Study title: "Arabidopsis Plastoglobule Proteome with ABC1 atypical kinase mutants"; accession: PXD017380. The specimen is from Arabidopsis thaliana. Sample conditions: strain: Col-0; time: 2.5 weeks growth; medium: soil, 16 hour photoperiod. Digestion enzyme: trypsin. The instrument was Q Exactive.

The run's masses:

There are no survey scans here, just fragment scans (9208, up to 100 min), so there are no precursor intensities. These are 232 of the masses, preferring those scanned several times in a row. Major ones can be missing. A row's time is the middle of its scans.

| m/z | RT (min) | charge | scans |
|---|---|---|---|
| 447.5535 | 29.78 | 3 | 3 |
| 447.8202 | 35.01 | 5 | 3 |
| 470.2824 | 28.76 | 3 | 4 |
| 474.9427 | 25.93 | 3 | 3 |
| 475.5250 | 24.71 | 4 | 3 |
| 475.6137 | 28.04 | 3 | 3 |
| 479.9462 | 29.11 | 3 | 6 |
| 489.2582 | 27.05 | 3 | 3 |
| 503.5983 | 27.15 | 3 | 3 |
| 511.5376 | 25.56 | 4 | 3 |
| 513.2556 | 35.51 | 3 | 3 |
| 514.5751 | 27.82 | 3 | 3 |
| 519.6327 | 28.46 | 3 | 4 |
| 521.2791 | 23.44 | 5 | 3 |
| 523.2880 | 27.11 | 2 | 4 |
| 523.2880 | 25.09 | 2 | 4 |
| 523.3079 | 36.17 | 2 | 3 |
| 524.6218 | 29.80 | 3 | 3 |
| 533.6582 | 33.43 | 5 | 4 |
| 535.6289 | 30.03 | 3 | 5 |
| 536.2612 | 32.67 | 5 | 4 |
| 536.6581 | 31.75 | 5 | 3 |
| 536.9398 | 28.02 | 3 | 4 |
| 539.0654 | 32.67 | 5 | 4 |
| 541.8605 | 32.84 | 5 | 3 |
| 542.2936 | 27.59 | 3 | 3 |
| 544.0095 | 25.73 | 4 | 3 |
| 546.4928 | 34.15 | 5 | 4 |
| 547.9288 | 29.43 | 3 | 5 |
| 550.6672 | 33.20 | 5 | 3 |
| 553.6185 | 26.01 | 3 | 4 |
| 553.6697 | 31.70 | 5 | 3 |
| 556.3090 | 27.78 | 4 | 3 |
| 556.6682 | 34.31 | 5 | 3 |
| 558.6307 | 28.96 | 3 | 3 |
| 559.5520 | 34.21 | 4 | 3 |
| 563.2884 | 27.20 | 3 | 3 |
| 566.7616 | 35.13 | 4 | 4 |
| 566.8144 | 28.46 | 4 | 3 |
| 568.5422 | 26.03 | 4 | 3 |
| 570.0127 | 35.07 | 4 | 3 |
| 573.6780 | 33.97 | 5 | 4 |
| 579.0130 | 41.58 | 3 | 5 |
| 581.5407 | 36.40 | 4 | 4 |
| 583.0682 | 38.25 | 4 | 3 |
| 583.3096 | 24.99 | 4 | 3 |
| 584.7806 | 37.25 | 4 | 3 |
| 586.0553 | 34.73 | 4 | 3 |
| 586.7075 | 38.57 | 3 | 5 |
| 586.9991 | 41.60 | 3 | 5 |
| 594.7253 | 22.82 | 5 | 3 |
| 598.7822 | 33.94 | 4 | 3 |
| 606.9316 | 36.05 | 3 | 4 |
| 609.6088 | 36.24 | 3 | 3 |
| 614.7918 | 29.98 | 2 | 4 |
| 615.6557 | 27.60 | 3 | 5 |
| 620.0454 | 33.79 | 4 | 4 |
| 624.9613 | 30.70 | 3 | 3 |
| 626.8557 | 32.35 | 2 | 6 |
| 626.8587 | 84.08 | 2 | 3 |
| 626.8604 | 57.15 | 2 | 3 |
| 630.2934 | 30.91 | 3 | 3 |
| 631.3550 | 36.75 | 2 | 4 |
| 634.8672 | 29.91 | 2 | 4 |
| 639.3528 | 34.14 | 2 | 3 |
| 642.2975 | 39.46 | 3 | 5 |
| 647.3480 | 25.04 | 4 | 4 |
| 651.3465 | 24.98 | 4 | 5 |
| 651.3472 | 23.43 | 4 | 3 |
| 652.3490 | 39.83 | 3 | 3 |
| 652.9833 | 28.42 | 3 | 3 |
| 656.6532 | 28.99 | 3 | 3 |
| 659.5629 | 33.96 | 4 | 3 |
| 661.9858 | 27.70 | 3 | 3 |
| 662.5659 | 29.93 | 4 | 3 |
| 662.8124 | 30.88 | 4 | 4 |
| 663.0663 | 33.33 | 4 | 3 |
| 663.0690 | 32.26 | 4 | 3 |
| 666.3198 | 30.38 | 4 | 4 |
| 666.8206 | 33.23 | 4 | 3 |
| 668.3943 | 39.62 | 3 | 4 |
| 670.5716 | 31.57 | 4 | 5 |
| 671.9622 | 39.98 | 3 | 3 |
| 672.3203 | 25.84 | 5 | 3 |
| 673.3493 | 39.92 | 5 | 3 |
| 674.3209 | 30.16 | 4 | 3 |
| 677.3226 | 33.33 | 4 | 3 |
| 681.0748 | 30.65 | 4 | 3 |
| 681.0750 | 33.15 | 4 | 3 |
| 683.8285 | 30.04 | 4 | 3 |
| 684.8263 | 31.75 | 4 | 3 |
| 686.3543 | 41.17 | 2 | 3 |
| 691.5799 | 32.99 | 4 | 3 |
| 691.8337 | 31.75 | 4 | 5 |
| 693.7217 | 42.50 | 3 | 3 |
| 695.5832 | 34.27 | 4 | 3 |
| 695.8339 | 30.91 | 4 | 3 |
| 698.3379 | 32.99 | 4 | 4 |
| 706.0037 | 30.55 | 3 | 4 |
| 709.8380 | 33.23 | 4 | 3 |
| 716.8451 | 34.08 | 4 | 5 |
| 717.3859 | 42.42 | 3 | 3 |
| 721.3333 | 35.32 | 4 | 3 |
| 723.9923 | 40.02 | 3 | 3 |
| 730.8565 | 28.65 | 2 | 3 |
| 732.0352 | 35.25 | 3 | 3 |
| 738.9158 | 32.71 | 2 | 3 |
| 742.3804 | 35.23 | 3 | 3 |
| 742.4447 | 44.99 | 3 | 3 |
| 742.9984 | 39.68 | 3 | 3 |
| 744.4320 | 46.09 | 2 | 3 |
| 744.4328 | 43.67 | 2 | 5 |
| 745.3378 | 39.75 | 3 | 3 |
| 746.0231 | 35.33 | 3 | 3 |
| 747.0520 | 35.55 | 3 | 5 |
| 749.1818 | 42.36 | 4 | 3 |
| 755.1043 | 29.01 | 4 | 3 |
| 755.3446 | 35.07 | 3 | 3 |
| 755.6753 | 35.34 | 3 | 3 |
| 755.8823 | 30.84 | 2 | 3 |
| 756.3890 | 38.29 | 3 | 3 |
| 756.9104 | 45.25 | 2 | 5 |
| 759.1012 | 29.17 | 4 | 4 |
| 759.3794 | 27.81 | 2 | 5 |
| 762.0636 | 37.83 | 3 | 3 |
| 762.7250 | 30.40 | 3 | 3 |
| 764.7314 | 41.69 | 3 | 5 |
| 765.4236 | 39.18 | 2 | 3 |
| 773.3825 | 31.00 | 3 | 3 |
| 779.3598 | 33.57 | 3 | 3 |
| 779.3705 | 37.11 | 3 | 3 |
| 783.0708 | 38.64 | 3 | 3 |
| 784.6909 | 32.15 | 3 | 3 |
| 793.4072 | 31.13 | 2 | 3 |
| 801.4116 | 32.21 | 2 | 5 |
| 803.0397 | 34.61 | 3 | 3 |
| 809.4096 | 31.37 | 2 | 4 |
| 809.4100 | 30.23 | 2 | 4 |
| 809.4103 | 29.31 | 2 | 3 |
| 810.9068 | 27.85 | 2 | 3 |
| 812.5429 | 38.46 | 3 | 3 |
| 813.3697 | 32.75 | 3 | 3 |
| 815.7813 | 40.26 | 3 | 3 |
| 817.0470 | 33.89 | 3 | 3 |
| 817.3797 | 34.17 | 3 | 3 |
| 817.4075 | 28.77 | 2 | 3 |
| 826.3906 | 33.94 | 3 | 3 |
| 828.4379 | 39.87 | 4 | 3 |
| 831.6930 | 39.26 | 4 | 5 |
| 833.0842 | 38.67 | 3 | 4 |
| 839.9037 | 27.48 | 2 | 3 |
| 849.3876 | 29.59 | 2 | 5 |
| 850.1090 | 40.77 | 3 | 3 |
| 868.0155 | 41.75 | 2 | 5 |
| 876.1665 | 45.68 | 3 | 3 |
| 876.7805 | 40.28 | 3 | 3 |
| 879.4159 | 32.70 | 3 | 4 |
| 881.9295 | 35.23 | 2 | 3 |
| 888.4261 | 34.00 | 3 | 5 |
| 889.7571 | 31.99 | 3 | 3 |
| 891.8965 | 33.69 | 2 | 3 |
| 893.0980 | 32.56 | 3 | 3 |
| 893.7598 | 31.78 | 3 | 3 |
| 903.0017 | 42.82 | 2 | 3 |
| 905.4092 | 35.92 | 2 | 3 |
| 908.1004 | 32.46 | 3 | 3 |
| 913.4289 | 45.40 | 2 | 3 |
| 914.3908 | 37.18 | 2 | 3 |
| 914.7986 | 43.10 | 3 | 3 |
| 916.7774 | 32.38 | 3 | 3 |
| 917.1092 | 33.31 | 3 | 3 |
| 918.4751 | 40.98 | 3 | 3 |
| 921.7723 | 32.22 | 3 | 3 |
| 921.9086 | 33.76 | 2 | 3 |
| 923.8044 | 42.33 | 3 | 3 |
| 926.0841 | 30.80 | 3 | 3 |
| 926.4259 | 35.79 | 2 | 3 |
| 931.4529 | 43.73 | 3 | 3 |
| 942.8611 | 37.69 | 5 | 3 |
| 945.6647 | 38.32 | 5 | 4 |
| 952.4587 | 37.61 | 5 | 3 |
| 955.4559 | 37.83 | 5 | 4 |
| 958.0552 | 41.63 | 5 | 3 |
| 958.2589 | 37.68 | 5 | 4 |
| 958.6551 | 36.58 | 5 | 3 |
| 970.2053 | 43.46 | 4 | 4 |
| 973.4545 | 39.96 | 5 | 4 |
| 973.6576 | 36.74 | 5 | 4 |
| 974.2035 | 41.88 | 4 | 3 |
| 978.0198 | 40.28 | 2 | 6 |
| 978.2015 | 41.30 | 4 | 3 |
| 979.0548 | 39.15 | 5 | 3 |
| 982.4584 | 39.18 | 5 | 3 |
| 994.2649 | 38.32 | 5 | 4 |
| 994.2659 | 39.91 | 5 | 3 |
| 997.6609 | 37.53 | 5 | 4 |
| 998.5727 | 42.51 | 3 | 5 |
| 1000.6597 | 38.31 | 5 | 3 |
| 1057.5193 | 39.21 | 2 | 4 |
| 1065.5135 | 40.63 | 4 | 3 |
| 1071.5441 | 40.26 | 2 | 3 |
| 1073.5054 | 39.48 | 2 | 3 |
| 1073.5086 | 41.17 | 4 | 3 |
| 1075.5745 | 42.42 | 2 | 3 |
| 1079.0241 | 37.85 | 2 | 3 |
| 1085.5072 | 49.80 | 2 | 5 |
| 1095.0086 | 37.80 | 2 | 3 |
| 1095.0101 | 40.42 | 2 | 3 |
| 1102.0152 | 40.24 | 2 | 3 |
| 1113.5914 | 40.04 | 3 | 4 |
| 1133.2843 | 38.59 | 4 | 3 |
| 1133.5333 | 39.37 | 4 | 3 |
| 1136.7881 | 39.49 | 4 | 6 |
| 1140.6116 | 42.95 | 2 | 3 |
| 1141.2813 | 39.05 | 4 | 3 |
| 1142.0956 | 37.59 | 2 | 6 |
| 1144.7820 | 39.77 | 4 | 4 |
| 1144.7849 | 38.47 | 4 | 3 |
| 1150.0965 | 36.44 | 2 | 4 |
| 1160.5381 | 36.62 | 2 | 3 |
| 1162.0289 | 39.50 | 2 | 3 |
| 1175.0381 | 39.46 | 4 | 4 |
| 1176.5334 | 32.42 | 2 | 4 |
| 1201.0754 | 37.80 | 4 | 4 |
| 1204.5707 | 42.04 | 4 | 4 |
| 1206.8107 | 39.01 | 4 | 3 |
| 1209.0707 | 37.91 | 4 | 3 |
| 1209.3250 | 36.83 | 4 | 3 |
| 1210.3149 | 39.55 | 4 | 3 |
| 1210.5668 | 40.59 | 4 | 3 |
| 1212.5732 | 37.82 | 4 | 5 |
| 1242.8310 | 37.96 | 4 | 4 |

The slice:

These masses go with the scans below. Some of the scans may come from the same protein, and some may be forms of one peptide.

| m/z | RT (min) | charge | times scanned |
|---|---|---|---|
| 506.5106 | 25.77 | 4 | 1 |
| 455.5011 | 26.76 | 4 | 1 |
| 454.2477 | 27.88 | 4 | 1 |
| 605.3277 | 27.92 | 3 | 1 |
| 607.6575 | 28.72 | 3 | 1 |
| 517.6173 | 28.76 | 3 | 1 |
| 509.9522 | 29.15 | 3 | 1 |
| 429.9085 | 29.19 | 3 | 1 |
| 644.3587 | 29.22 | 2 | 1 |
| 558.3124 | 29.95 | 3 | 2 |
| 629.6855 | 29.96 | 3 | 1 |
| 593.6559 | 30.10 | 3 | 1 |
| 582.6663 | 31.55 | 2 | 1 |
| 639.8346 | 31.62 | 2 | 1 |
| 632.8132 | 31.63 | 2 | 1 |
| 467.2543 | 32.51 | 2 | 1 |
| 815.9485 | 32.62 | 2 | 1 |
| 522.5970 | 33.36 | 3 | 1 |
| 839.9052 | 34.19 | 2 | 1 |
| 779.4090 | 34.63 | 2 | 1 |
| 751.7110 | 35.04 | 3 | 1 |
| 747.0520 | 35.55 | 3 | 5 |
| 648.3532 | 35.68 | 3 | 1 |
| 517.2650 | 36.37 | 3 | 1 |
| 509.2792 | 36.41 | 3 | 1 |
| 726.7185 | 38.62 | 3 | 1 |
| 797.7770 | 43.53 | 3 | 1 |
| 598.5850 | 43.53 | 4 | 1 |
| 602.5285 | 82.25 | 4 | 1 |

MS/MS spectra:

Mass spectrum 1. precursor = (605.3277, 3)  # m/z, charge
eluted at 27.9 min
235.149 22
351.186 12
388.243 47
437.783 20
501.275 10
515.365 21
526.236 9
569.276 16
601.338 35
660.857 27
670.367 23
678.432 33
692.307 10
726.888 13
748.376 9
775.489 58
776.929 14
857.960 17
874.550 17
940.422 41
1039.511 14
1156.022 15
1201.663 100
Labelled peaks: a2 (235.149) | y6^2 (388.243) | y7^2 (437.783) | y4 (515.365) | y10^2 (601.338) | y11-18^2 (660.857) | y5 (678.432) | y12^2 (726.888) | y6 (775.489) | y14^2 (857.960) | y7 (874.550) | b8 (940.422) | b9 (1039.511) | y10 (1201.663)
Likeliest peptide: VYVNHPDDVPYKVIR - near certain
Protein: Imidazole glycerol phosphate synthase hisHF, chloroplastic (HISN4, Q9SZ30)

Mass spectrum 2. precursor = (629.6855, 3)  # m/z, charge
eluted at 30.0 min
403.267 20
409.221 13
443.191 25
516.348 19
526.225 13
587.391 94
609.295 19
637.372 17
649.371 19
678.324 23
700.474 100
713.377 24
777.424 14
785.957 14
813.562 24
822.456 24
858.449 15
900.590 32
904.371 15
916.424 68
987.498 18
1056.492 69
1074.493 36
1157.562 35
Labelled peaks: y4 (403.267) | b4 (409.221) | y5 (516.348) | y6 (587.391) | b6 (609.295) | b7-18 (678.324) | y7 (700.474) | y8 (813.562) | y9 (900.590) | b9 (916.424) | b11-18 (1056.492) | b11 (1074.493)
Likeliest peptide: AVHTEASYGASLLALKGAK - near certain
Protein: D-ribulose kinase (XK1, Q8L794)

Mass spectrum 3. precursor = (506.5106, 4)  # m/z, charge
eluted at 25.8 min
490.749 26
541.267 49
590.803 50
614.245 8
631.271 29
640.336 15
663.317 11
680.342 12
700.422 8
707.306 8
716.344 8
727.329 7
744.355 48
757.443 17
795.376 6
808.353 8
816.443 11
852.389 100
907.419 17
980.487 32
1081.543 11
Labelled peaks: y8^2 (490.749) | y9^2 (541.267) | y10^2 (590.803) | b6-17 (614.245) | b6 (631.271) | y11^2 (640.336) | y5-17 (663.317) | y5 (680.342) | b7-17 (727.329) | b7 (744.355) | y6 (795.376) | y7 (852.389) | y8 (980.487) | y9 (1081.543)
Likeliest peptide: TNDKGDLVVTKGDQYDVR - very likely
Protein: Imidazole glycerol phosphate synthase hisHF, chloroplastic (HISN4, Q9SZ30)

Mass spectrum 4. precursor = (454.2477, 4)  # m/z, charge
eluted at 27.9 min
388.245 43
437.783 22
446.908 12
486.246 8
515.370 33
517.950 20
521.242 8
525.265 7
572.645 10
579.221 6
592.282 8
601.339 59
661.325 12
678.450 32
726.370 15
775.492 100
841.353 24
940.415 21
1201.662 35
The same neutral mass as scan 1, in a different charge state and at about the same time. Shared peaks include that scan's b8, y4, y6, y6^2, y7^2, y10 and y10^2.
Labelled peaks: y6^2 (388.245) | y7^2 (437.783) | y11^3 (446.908) | y4 (515.370) | y13^3 (517.950) | y10^2 (601.339) | y6 (775.492) | b8 (940.415) | y10 (1201.662)
Likeliest peptide: VYVNHPDDVPYKVIR - very likely
Protein: Imidazole glycerol phosphate synthase hisHF, chloroplastic (HISN4, Q9SZ30)

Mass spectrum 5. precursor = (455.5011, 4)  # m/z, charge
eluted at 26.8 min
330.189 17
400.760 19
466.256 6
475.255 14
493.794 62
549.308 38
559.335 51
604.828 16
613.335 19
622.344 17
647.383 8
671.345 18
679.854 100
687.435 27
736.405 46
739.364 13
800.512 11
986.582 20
Labelled peaks: b3-18 (330.189) | y7^2 (400.760) | y9^2 (493.794) | y10-17^2 (549.308) | y5 (559.335) | y11-18^2 (613.335) | y11^2 (622.344) | y12-17^2 (671.345) | y12^2 (679.854) | y6 (687.435) | y13^2 (736.405) | y7 (800.512) | y9 (986.582)
Likeliest peptide: FTVIDEQGEIKAQGKR - very likely
Protein: D-ribulose kinase (XK1, Q8L794)

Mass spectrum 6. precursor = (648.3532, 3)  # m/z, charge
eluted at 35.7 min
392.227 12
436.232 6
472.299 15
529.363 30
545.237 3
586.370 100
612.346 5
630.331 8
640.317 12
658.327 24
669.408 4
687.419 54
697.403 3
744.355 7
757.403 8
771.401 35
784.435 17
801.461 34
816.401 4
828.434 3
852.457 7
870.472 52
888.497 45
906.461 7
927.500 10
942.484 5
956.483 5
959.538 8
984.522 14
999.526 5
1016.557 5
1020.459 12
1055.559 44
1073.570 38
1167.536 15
Labelled peaks: y8-18^2 (392.227) | y9-17^2 (436.232) | internal-DDKW (545.237) | y6 (586.370) | a5 (630.331) | b5-18 (640.317) | b5 (658.327) | y7-18 (669.408) | y7 (687.419) | b6 (771.401) | y8-17 (784.435) | y8 (801.461) | b17^2 (828.434) | b7-18 (852.457) | b7 (870.472) | y9 (888.497) | b8 (927.500) | y10 (959.538) | b9 (984.522) | y11-17 (999.526) | y11 (1016.557) | b10 (1055.559) | y12 (1073.570)
Likeliest peptide: LDDKWLVGGASNTGGAILR - near certain
Protein: D-ribulose kinase (XK1, Q8L794)

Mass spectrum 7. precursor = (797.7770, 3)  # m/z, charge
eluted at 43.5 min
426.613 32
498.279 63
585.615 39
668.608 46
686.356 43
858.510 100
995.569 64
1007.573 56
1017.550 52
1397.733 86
Labelled peaks: y9^2 (498.279) | y8 (858.510) | y9 (995.569)
Likeliest peptide: LLPRPESDVEFLHGILESIAR - toss-up
Protein: D-ribulose kinase (XK1, Q8L794), if the peptide is right

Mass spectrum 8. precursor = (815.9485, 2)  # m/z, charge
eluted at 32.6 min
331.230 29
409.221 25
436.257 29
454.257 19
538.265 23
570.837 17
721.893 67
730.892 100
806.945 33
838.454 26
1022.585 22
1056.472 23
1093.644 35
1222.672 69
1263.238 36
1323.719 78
Labelled peaks: y3 (331.230) | b4 (409.221) | b5 (538.265) | y14-18^2 (721.893) | y14^2 (730.892) | precursor-18^2 (806.945) | y10 (1022.585) | b11-18 (1056.472) | y11 (1093.644) | y12 (1222.672) | y13 (1323.719)
Likeliest peptide: AVHTEASYGASLLALK - very likely
Protein: D-ribulose kinase (XK1, Q8L794)

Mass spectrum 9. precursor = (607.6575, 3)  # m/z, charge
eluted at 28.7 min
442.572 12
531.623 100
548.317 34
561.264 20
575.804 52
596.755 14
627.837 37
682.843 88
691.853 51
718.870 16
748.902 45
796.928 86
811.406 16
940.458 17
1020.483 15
Labelled peaks: y13^3 (531.623) | y4 (561.264) | y9-17^2 (575.804) | y10^2 (627.837) | y11-18^2 (682.843) | y11^2 (691.853) | y13^2 (796.928) | y6 (811.406) | y7 (940.458)
Likeliest peptide: EVPIQSVKEHLQEER - very likely
Protein: Imidazole glycerol phosphate synthase hisHF, chloroplastic (HISN4, Q9SZ30)

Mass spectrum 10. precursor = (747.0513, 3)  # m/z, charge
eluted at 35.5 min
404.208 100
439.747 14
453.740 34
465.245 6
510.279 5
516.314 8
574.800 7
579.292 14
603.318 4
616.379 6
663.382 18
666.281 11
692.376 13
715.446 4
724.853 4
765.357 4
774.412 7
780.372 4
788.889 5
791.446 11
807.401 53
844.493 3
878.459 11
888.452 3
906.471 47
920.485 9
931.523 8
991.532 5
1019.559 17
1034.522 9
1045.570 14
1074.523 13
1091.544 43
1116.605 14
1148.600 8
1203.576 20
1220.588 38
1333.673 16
Labelled peaks: y8^2 (453.740) | y9^2 (510.279) | y10^2 (574.800) | y8-18 (888.452) | y8 (906.471) | y9 (1019.559) | b10 (1091.544) | y10 (1148.600) | b11 (1220.588) | b12 (1333.673)
Likeliest peptide: LILEVSST[Phospho]PAEITQQLMASK - long shot / LILEVSS[Phospho]TPAEITQQLMASK - long shot
Protein: AAA+ ATPase domain-containing protein (AXX17_At1g39970, A0A178WCX6), if the peptide is right

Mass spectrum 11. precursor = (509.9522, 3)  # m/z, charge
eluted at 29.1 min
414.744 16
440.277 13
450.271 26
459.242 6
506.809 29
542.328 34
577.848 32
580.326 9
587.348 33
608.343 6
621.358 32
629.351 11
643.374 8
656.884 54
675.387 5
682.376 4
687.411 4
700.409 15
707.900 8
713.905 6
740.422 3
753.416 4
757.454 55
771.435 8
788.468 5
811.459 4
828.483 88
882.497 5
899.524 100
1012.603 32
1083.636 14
Labelled peaks: y7^2 (414.744) | y3 (440.277) | y8^2 (450.271) | y9^2 (506.809) | y10^2 (542.328) | y11^2 (577.848) | y4 (587.348) | y12^2 (621.358) | y13^2 (656.884) | b14-18^2 (682.376) | y14^2 (713.905) | y6-17 (740.422) | y6 (757.454) | y7-17 (811.459) | y7 (828.483) | y8-17 (882.497) | y8 (899.524) | y9 (1012.603) | y10 (1083.636)
Likeliest peptide: TNASAALAAGIFHRK - near certain
Protein: Imidazole glycerol phosphate synthase hisHF, chloroplastic (HISN4, Q9SZ30)

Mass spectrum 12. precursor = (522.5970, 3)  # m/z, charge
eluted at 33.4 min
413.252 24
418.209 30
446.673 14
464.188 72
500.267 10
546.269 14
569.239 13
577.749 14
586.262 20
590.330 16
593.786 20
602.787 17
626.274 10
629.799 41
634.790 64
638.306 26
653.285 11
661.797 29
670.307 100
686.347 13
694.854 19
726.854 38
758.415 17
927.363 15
Labelled peaks: -
Likeliest peptide: unassigned

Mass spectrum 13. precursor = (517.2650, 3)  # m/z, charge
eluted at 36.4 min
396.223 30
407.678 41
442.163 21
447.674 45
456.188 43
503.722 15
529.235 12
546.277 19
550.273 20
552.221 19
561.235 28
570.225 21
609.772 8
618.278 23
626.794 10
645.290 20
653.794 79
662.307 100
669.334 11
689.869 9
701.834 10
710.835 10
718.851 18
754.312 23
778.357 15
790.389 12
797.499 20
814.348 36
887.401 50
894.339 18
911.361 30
Labelled peaks: internal-LAPN (396.223) | y6^2 (407.678) | y3 (442.163) | y7-17^2 (456.188) | y4-18 (552.221) | y4 (570.225) | y10-17^2 (618.278) | y10^2 (626.794) | y11-17^2 (653.794) | y11^2 (662.307) | y12^2 (718.851) | y6 (814.348) | y7-17 (911.361)
Likeliest peptide: LLAPNLNMLQDQR with an aluminium ion in place of three protons (+23.958 Da); the site is not settled - very likely
Protein: Uncharacterized aarF domain-containing protein kinase At5g05200, chloroplastic (At5g05200, Q9ASX5)

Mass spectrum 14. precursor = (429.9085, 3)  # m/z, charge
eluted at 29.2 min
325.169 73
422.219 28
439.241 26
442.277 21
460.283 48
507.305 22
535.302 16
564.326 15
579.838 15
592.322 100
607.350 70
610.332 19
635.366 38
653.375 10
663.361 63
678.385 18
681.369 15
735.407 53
Labelled peaks: b4-18 (422.219) | y4 (460.283) | b5-18 (535.302) | y11^2 (579.838) | b6-18 (592.322) | y5 (607.350) | b6 (610.332) | a7 (653.375) | b7-18 (663.361) | y6 (678.385) | b7 (681.369) | y7 (735.407)
Likeliest peptide: EGRPIGAFELAK - very likely
Protein: Imidazole glycerol phosphate synthase hisHF, chloroplastic (HISN4, Q9SZ30)

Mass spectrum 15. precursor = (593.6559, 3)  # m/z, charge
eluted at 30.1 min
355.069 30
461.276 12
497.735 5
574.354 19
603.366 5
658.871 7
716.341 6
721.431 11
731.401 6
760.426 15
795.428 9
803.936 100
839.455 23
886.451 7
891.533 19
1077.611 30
Labelled peaks: y4 (461.276) | y5 (574.354) | y10^2 (603.366) | y11-17^2 (658.871) | y6 (721.431) | y13^2 (760.426) | y14-17^2 (795.428) | y14^2 (803.936) | y15^2 (839.455) | y8 (891.533) | y9 (1077.611)
Likeliest peptide: TASGEQKWGLFIADKK - near certain
Protein: Phosphoethanolamine N-methyltransferase 2 (NMT2, Q944H0)

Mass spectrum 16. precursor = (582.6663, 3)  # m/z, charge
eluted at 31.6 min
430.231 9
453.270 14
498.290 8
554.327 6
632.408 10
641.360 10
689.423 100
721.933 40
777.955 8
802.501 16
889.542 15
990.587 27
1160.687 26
Labelled peaks: y6 (632.408) | y7 (689.423) | y15^2 (721.933) | y16-17^2 (777.955) | y8 (802.501) | y9 (889.542) | y10 (990.587) | y12 (1160.687)
Likeliest peptide: ATEPGKAVTSLGSTLAIK as its M+2 isotope - very likely
Protein: D-ribulose kinase (XK1, Q8L794)

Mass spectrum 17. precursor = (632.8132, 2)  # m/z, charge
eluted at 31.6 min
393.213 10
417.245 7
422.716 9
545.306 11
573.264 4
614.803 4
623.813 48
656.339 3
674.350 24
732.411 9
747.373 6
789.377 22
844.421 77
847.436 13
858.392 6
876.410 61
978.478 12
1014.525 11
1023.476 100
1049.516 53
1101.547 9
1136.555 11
Labelled peaks: y3 (417.245) | y4 (545.306) | b5-18 (573.264) | precursor-18^2 (623.813) | y5-18 (656.339) | y5 (674.350) | y6 (789.377) | y7-18 (858.392) | y7 (876.410) | y8 (1023.476) | y9 (1136.555)
Likeliest peptide: QLFSDEQLER - near certain
Protein: D-ribulose kinase (XK1, Q8L794)

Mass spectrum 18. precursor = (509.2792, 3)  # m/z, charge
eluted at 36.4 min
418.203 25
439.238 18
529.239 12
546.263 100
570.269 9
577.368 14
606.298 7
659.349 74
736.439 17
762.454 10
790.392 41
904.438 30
Relative to scan 13, this peptide measures about 23.96 Da lighter. Moved by the same mass: scan 13's y3 to 418.203, y4 to 546.263, y6 to 790.392.
Labelled peaks: y3 (418.203) | y4-17 (529.239) | y4 (546.263) | internal-PNLNM (570.269) | y10-17^2 (606.298) | y5 (659.349) | b7 (736.439) | y6 (790.392) | y7 (904.438)
Likeliest peptide: LLAPNLNMLQDQR - very likely
Protein: Uncharacterized aarF domain-containing protein kinase At5g05200, chloroplastic (At5g05200, Q9ASX5)

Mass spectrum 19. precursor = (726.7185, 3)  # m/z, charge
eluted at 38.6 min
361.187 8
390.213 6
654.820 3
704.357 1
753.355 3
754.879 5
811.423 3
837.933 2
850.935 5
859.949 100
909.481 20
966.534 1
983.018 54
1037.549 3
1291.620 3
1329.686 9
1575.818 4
Labelled peaks: b3 (361.187) | y4 (390.213) | y13^2 (654.820) | y14^2 (704.357) | y7 (753.355) | y15^2 (754.879) | y16^2 (811.423) | y17-18^2 (850.935) | y17^2 (859.949) | y18^2 (909.481) | b10-18 (966.534) | y19^2 (983.018) | y13-17 (1291.620)
Likeliest peptide: NVFVPLTVGGGIRDFTDASGR - very likely
Protein: Imidazole glycerol phosphate synthase hisHF, chloroplastic (HISN4, Q9SZ30)

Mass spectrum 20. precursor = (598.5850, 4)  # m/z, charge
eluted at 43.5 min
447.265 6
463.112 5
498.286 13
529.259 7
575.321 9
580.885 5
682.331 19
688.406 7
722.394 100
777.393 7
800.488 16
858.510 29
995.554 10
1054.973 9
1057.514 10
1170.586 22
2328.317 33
Labelled peaks: y9^2 (498.286) | y5 (575.321) | y6 (688.406) | y19^3 (722.394) | y8 (858.510) | y9 (995.554)
Likeliest peptide: LLPRPESDVEFLHGILESIAR - very likely
Protein: D-ribulose kinase (XK1, Q8L794)

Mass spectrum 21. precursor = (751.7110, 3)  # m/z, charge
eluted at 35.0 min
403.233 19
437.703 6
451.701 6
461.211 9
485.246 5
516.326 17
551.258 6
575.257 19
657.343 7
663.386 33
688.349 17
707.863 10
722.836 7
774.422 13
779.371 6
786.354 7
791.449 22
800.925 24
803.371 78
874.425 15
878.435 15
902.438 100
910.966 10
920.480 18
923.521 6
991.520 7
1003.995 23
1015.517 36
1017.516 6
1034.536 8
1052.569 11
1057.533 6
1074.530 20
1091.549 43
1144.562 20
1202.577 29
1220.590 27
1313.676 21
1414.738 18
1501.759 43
Labelled peaks: y7-17^2 (403.233) | y12^2 (657.343) | y13^2 (707.863) | y15^2 (800.925) | y17-17^2 (902.438) | y17^2 (910.966) | y8 (923.521) | y19^2 (1003.995) | y9 (1052.569) | y12 (1313.676) | y13 (1414.738) | y14 (1501.759)
Likeliest peptide: VFGEGYVSTGGFETTKEFVAK - very likely
Protein: Phosphoethanolamine N-methyltransferase 2 (NMT2, Q944H0)

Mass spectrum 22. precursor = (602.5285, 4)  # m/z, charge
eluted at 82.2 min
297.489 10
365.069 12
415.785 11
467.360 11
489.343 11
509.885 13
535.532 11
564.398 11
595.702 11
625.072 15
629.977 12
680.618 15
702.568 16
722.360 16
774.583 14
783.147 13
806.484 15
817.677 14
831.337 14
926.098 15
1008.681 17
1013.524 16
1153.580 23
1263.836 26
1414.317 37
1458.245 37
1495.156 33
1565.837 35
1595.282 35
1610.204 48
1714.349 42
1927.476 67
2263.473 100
Labelled peaks: -
Likeliest peptide: no peptide assigned

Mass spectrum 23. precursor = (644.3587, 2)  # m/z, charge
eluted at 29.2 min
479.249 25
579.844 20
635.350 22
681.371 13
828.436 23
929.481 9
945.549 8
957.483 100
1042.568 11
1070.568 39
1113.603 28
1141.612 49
Labelled peaks: b9^2 (479.249) | y11^2 (579.844) | precursor-18^2 (635.350) | b7 (681.371) | b8 (828.436) | y9 (945.549) | b9 (957.483) | b10 (1070.568) | b11 (1141.612)
Likeliest peptide: EGRPIGAFELAK - near certain
Protein: Imidazole glycerol phosphate synthase hisHF, chloroplastic (HISN4, Q9SZ30)

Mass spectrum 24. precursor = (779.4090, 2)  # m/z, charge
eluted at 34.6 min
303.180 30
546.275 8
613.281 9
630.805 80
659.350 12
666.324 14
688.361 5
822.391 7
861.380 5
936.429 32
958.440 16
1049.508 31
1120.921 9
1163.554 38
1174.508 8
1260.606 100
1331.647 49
Compared with scan 18, this peptide measures about 31.99 Da heavier. The peaks in common include that scan's y5. Shifted by that mass: that scan's y6 to 822.391, y7 to 936.429.
Labelled peaks: y2 (303.180) | y10^2 (630.805) | y5 (659.350) | y11^2 (666.324) | y6 (822.391) | y7 (936.429) | y8 (1049.508) | y9 (1163.554) | y10 (1260.606) | y11 (1331.647)
Likeliest peptide: LLAPNLNM[Dioxidation]LQDQR - very likely
Protein: Uncharacterized aarF domain-containing protein kinase At5g05200, chloroplastic (At5g05200, Q9ASX5)

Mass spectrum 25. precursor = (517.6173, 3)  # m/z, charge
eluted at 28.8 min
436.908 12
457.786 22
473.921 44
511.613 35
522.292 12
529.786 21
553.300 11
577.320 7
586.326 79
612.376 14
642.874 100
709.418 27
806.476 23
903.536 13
Labelled peaks: precursor-18^3 (511.613) | y8^2 (522.292) | y9-18^2 (577.320) | y9^2 (586.326) | y5-17 (612.376) | y10^2 (642.874)
Likeliest peptide: EHLQEERIEVRI - very likely
Protein: Imidazole glycerol phosphate synthase hisHF, chloroplastic (HISN4, Q9SZ30)

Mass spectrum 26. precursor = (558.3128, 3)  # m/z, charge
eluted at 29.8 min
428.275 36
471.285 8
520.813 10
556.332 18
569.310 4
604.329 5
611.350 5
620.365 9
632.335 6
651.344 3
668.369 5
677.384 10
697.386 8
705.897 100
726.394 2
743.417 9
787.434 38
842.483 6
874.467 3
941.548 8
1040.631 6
Labelled peaks: y3 (428.275) | y8^2 (471.285) | y9^2 (520.813) | y10^2 (556.332) | y11-18^2 (611.350) | y11^2 (620.365) | y12-18^2 (668.369) | y12^2 (677.384) | y13-17^2 (697.386) | y13^2 (705.897) | y6-17 (726.394) | y6 (743.417) | y14^2 (787.434) | y7 (842.483) | y8 (941.548) | y9 (1040.631)
Likeliest peptide: VYGNQAVVVSIDPRR - near certain
Protein: Imidazole glycerol phosphate synthase hisHF, chloroplastic (HISN4, Q9SZ30)

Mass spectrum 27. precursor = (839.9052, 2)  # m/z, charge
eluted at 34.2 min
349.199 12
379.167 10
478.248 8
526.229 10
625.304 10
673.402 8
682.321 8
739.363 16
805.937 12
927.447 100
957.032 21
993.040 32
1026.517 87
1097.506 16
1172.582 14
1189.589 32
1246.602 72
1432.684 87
Relative to scan 21, this peptide measures about 574.32 Da lighter. Shifted by that mass: scan 21's y9 to 478.248 (y4 here), y12 to 739.363 (y7 here), y14 to 927.447 (y9 here).
Labelled peaks: y4 (478.248) | y7 (739.363) | y9 (927.447) | y10 (1026.517) | y11 (1189.589) | y12 (1246.602) | y14 (1432.684)
Likeliest peptide: VFGEGYVSTGGFETTK - very likely
Protein: Phosphoethanolamine N-methyltransferase 2 (NMT2, Q944H0)

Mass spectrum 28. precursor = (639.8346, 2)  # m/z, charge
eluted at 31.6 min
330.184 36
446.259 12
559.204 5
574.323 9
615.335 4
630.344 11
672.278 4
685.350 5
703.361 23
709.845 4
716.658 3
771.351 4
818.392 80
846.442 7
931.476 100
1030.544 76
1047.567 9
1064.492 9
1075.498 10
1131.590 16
Labelled peaks: b3-18 (330.184) | y4 (446.259) | y5 (574.323) | y6-18 (685.350) | y6 (703.361) | y7 (818.392) | y8 (931.476) | y9 (1030.544) | y10 (1131.590)
Likeliest peptide: FTVIDEQGEIK - near certain
Protein: D-ribulose kinase (XK1, Q8L794)

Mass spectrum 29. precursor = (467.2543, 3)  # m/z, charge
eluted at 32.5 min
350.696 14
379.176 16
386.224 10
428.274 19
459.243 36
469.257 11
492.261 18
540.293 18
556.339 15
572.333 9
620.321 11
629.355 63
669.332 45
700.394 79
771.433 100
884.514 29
Against scan 11, the neutral mass is about 128.09 Da lighter. Shifted by that mass, divided by the ion's charge: scan 11's y4 to 459.243 (y3 here), y6 to 629.355 (y5 here), y7 to 700.394 (y6 here), y7^2 to 350.696 (y6^2 here), y8 to 771.433 (y7 here).
Labelled peaks: y6^2 (350.696) | y7^2 (386.224) | y3 (459.243) | y4 (572.333) | y5 (629.355) | y6 (700.394) | y7 (771.433) | y8 (884.514)
Likeliest peptide: TNASAALAAGIFHR - very likely
Protein: Imidazole glycerol phosphate synthase hisHF, chloroplastic (HISN4, Q9SZ30)

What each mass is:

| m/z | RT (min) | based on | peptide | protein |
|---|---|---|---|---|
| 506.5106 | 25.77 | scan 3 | TNDKGDLVVTKGDQYDVR | HISN4 |
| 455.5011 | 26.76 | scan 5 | FTVIDEQGEIKAQGKR | XK1 |
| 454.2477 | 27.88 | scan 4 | VYVNHPDDVPYKVIR | HISN4 |
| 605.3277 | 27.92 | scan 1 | VYVNHPDDVPYKVIR | HISN4 |
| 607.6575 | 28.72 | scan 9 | EVPIQSVKEHLQEER | HISN4 |
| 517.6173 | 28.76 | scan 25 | EHLQEERIEVRI | HISN4 |
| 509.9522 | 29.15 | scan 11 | TNASAALAAGIFHRK | HISN4 |
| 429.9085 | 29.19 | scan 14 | EGRPIGAFELAK | HISN4 |
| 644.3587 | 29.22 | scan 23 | EGRPIGAFELAK | HISN4 |
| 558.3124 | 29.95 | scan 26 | VYGNQAVVVSIDPRR | HISN4 |
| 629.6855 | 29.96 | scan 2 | AVHTEASYGASLLALKGAK | XK1 |
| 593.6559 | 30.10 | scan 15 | TASGEQKWGLFIADKK | NMT2 |
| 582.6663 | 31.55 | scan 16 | ATEPGKAVTSLGSTLAIK as its M+2 isotope | XK1 |
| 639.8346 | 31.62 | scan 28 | FTVIDEQGEIK | XK1 |
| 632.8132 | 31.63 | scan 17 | QLFSDEQLER | XK1 |
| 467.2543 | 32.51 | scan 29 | TNASAALAAGIFHR | HISN4 |
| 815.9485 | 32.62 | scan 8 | AVHTEASYGASLLALK | XK1 |
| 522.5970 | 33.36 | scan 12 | unknown | - |
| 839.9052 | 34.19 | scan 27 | VFGEGYVSTGGFETTK | NMT2 |
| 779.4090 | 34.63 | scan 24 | LLAPNLNM[Dioxidation]LQDQR | At5g05200 |
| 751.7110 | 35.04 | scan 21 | VFGEGYVSTGGFETTKEFVAK | NMT2 |
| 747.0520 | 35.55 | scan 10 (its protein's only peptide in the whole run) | LILEVSST[Phospho]PAEITQQLMASK (only a guess) | AAA+ ATPase domain-containing protein (A0A178WCX6), if the peptide is right (rests on one peptide) |
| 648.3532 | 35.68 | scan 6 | LDDKWLVGGASNTGGAILR | XK1 |
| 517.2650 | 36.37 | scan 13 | LLAPNLNMLQDQR and an aluminium ion in place of three protons (+23.958 Da), position not fixed by the fragments | At5g05200 |
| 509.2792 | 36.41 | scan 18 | LLAPNLNMLQDQR | At5g05200 |
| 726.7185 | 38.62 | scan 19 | NVFVPLTVGGGIRDFTDASGR | HISN4 |
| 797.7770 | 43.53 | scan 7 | LLPRPESDVEFLHGILESIAR (uncertain) | XK1, if the peptide is right |
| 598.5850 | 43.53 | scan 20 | LLPRPESDVEFLHGILESIAR | XK1 |
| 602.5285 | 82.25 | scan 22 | unknown | - |

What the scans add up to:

- Scans 1, 3, 4, 9, 11, 14, 19, 23, 25, 26 and 29: 9 peptides of Imidazole glycerol phosphate synthase hisHF, chloroplastic (HISN4, Q9SZ30). These scans cover residues 292-309, 366-386, 436-465, 488-499 and 558-592 of its 592 residues.
- Scans 2, 5, 6, 8, 16, 17, 20 and 28: 8 peptides of D-ribulose kinase (XK1, Q8L794). These scans cover residues 68-83, 288-305, 324-352, 388-408 and 455-473 of its 478 residues. Scan 7 may belong here too.
- Scans 15, 21 and 27: 3 peptides of Phosphoethanolamine N-methyltransferase 2 (NMT2, Q944H0). These scans cover residues 257-277 and 476-491 of its 491 residues.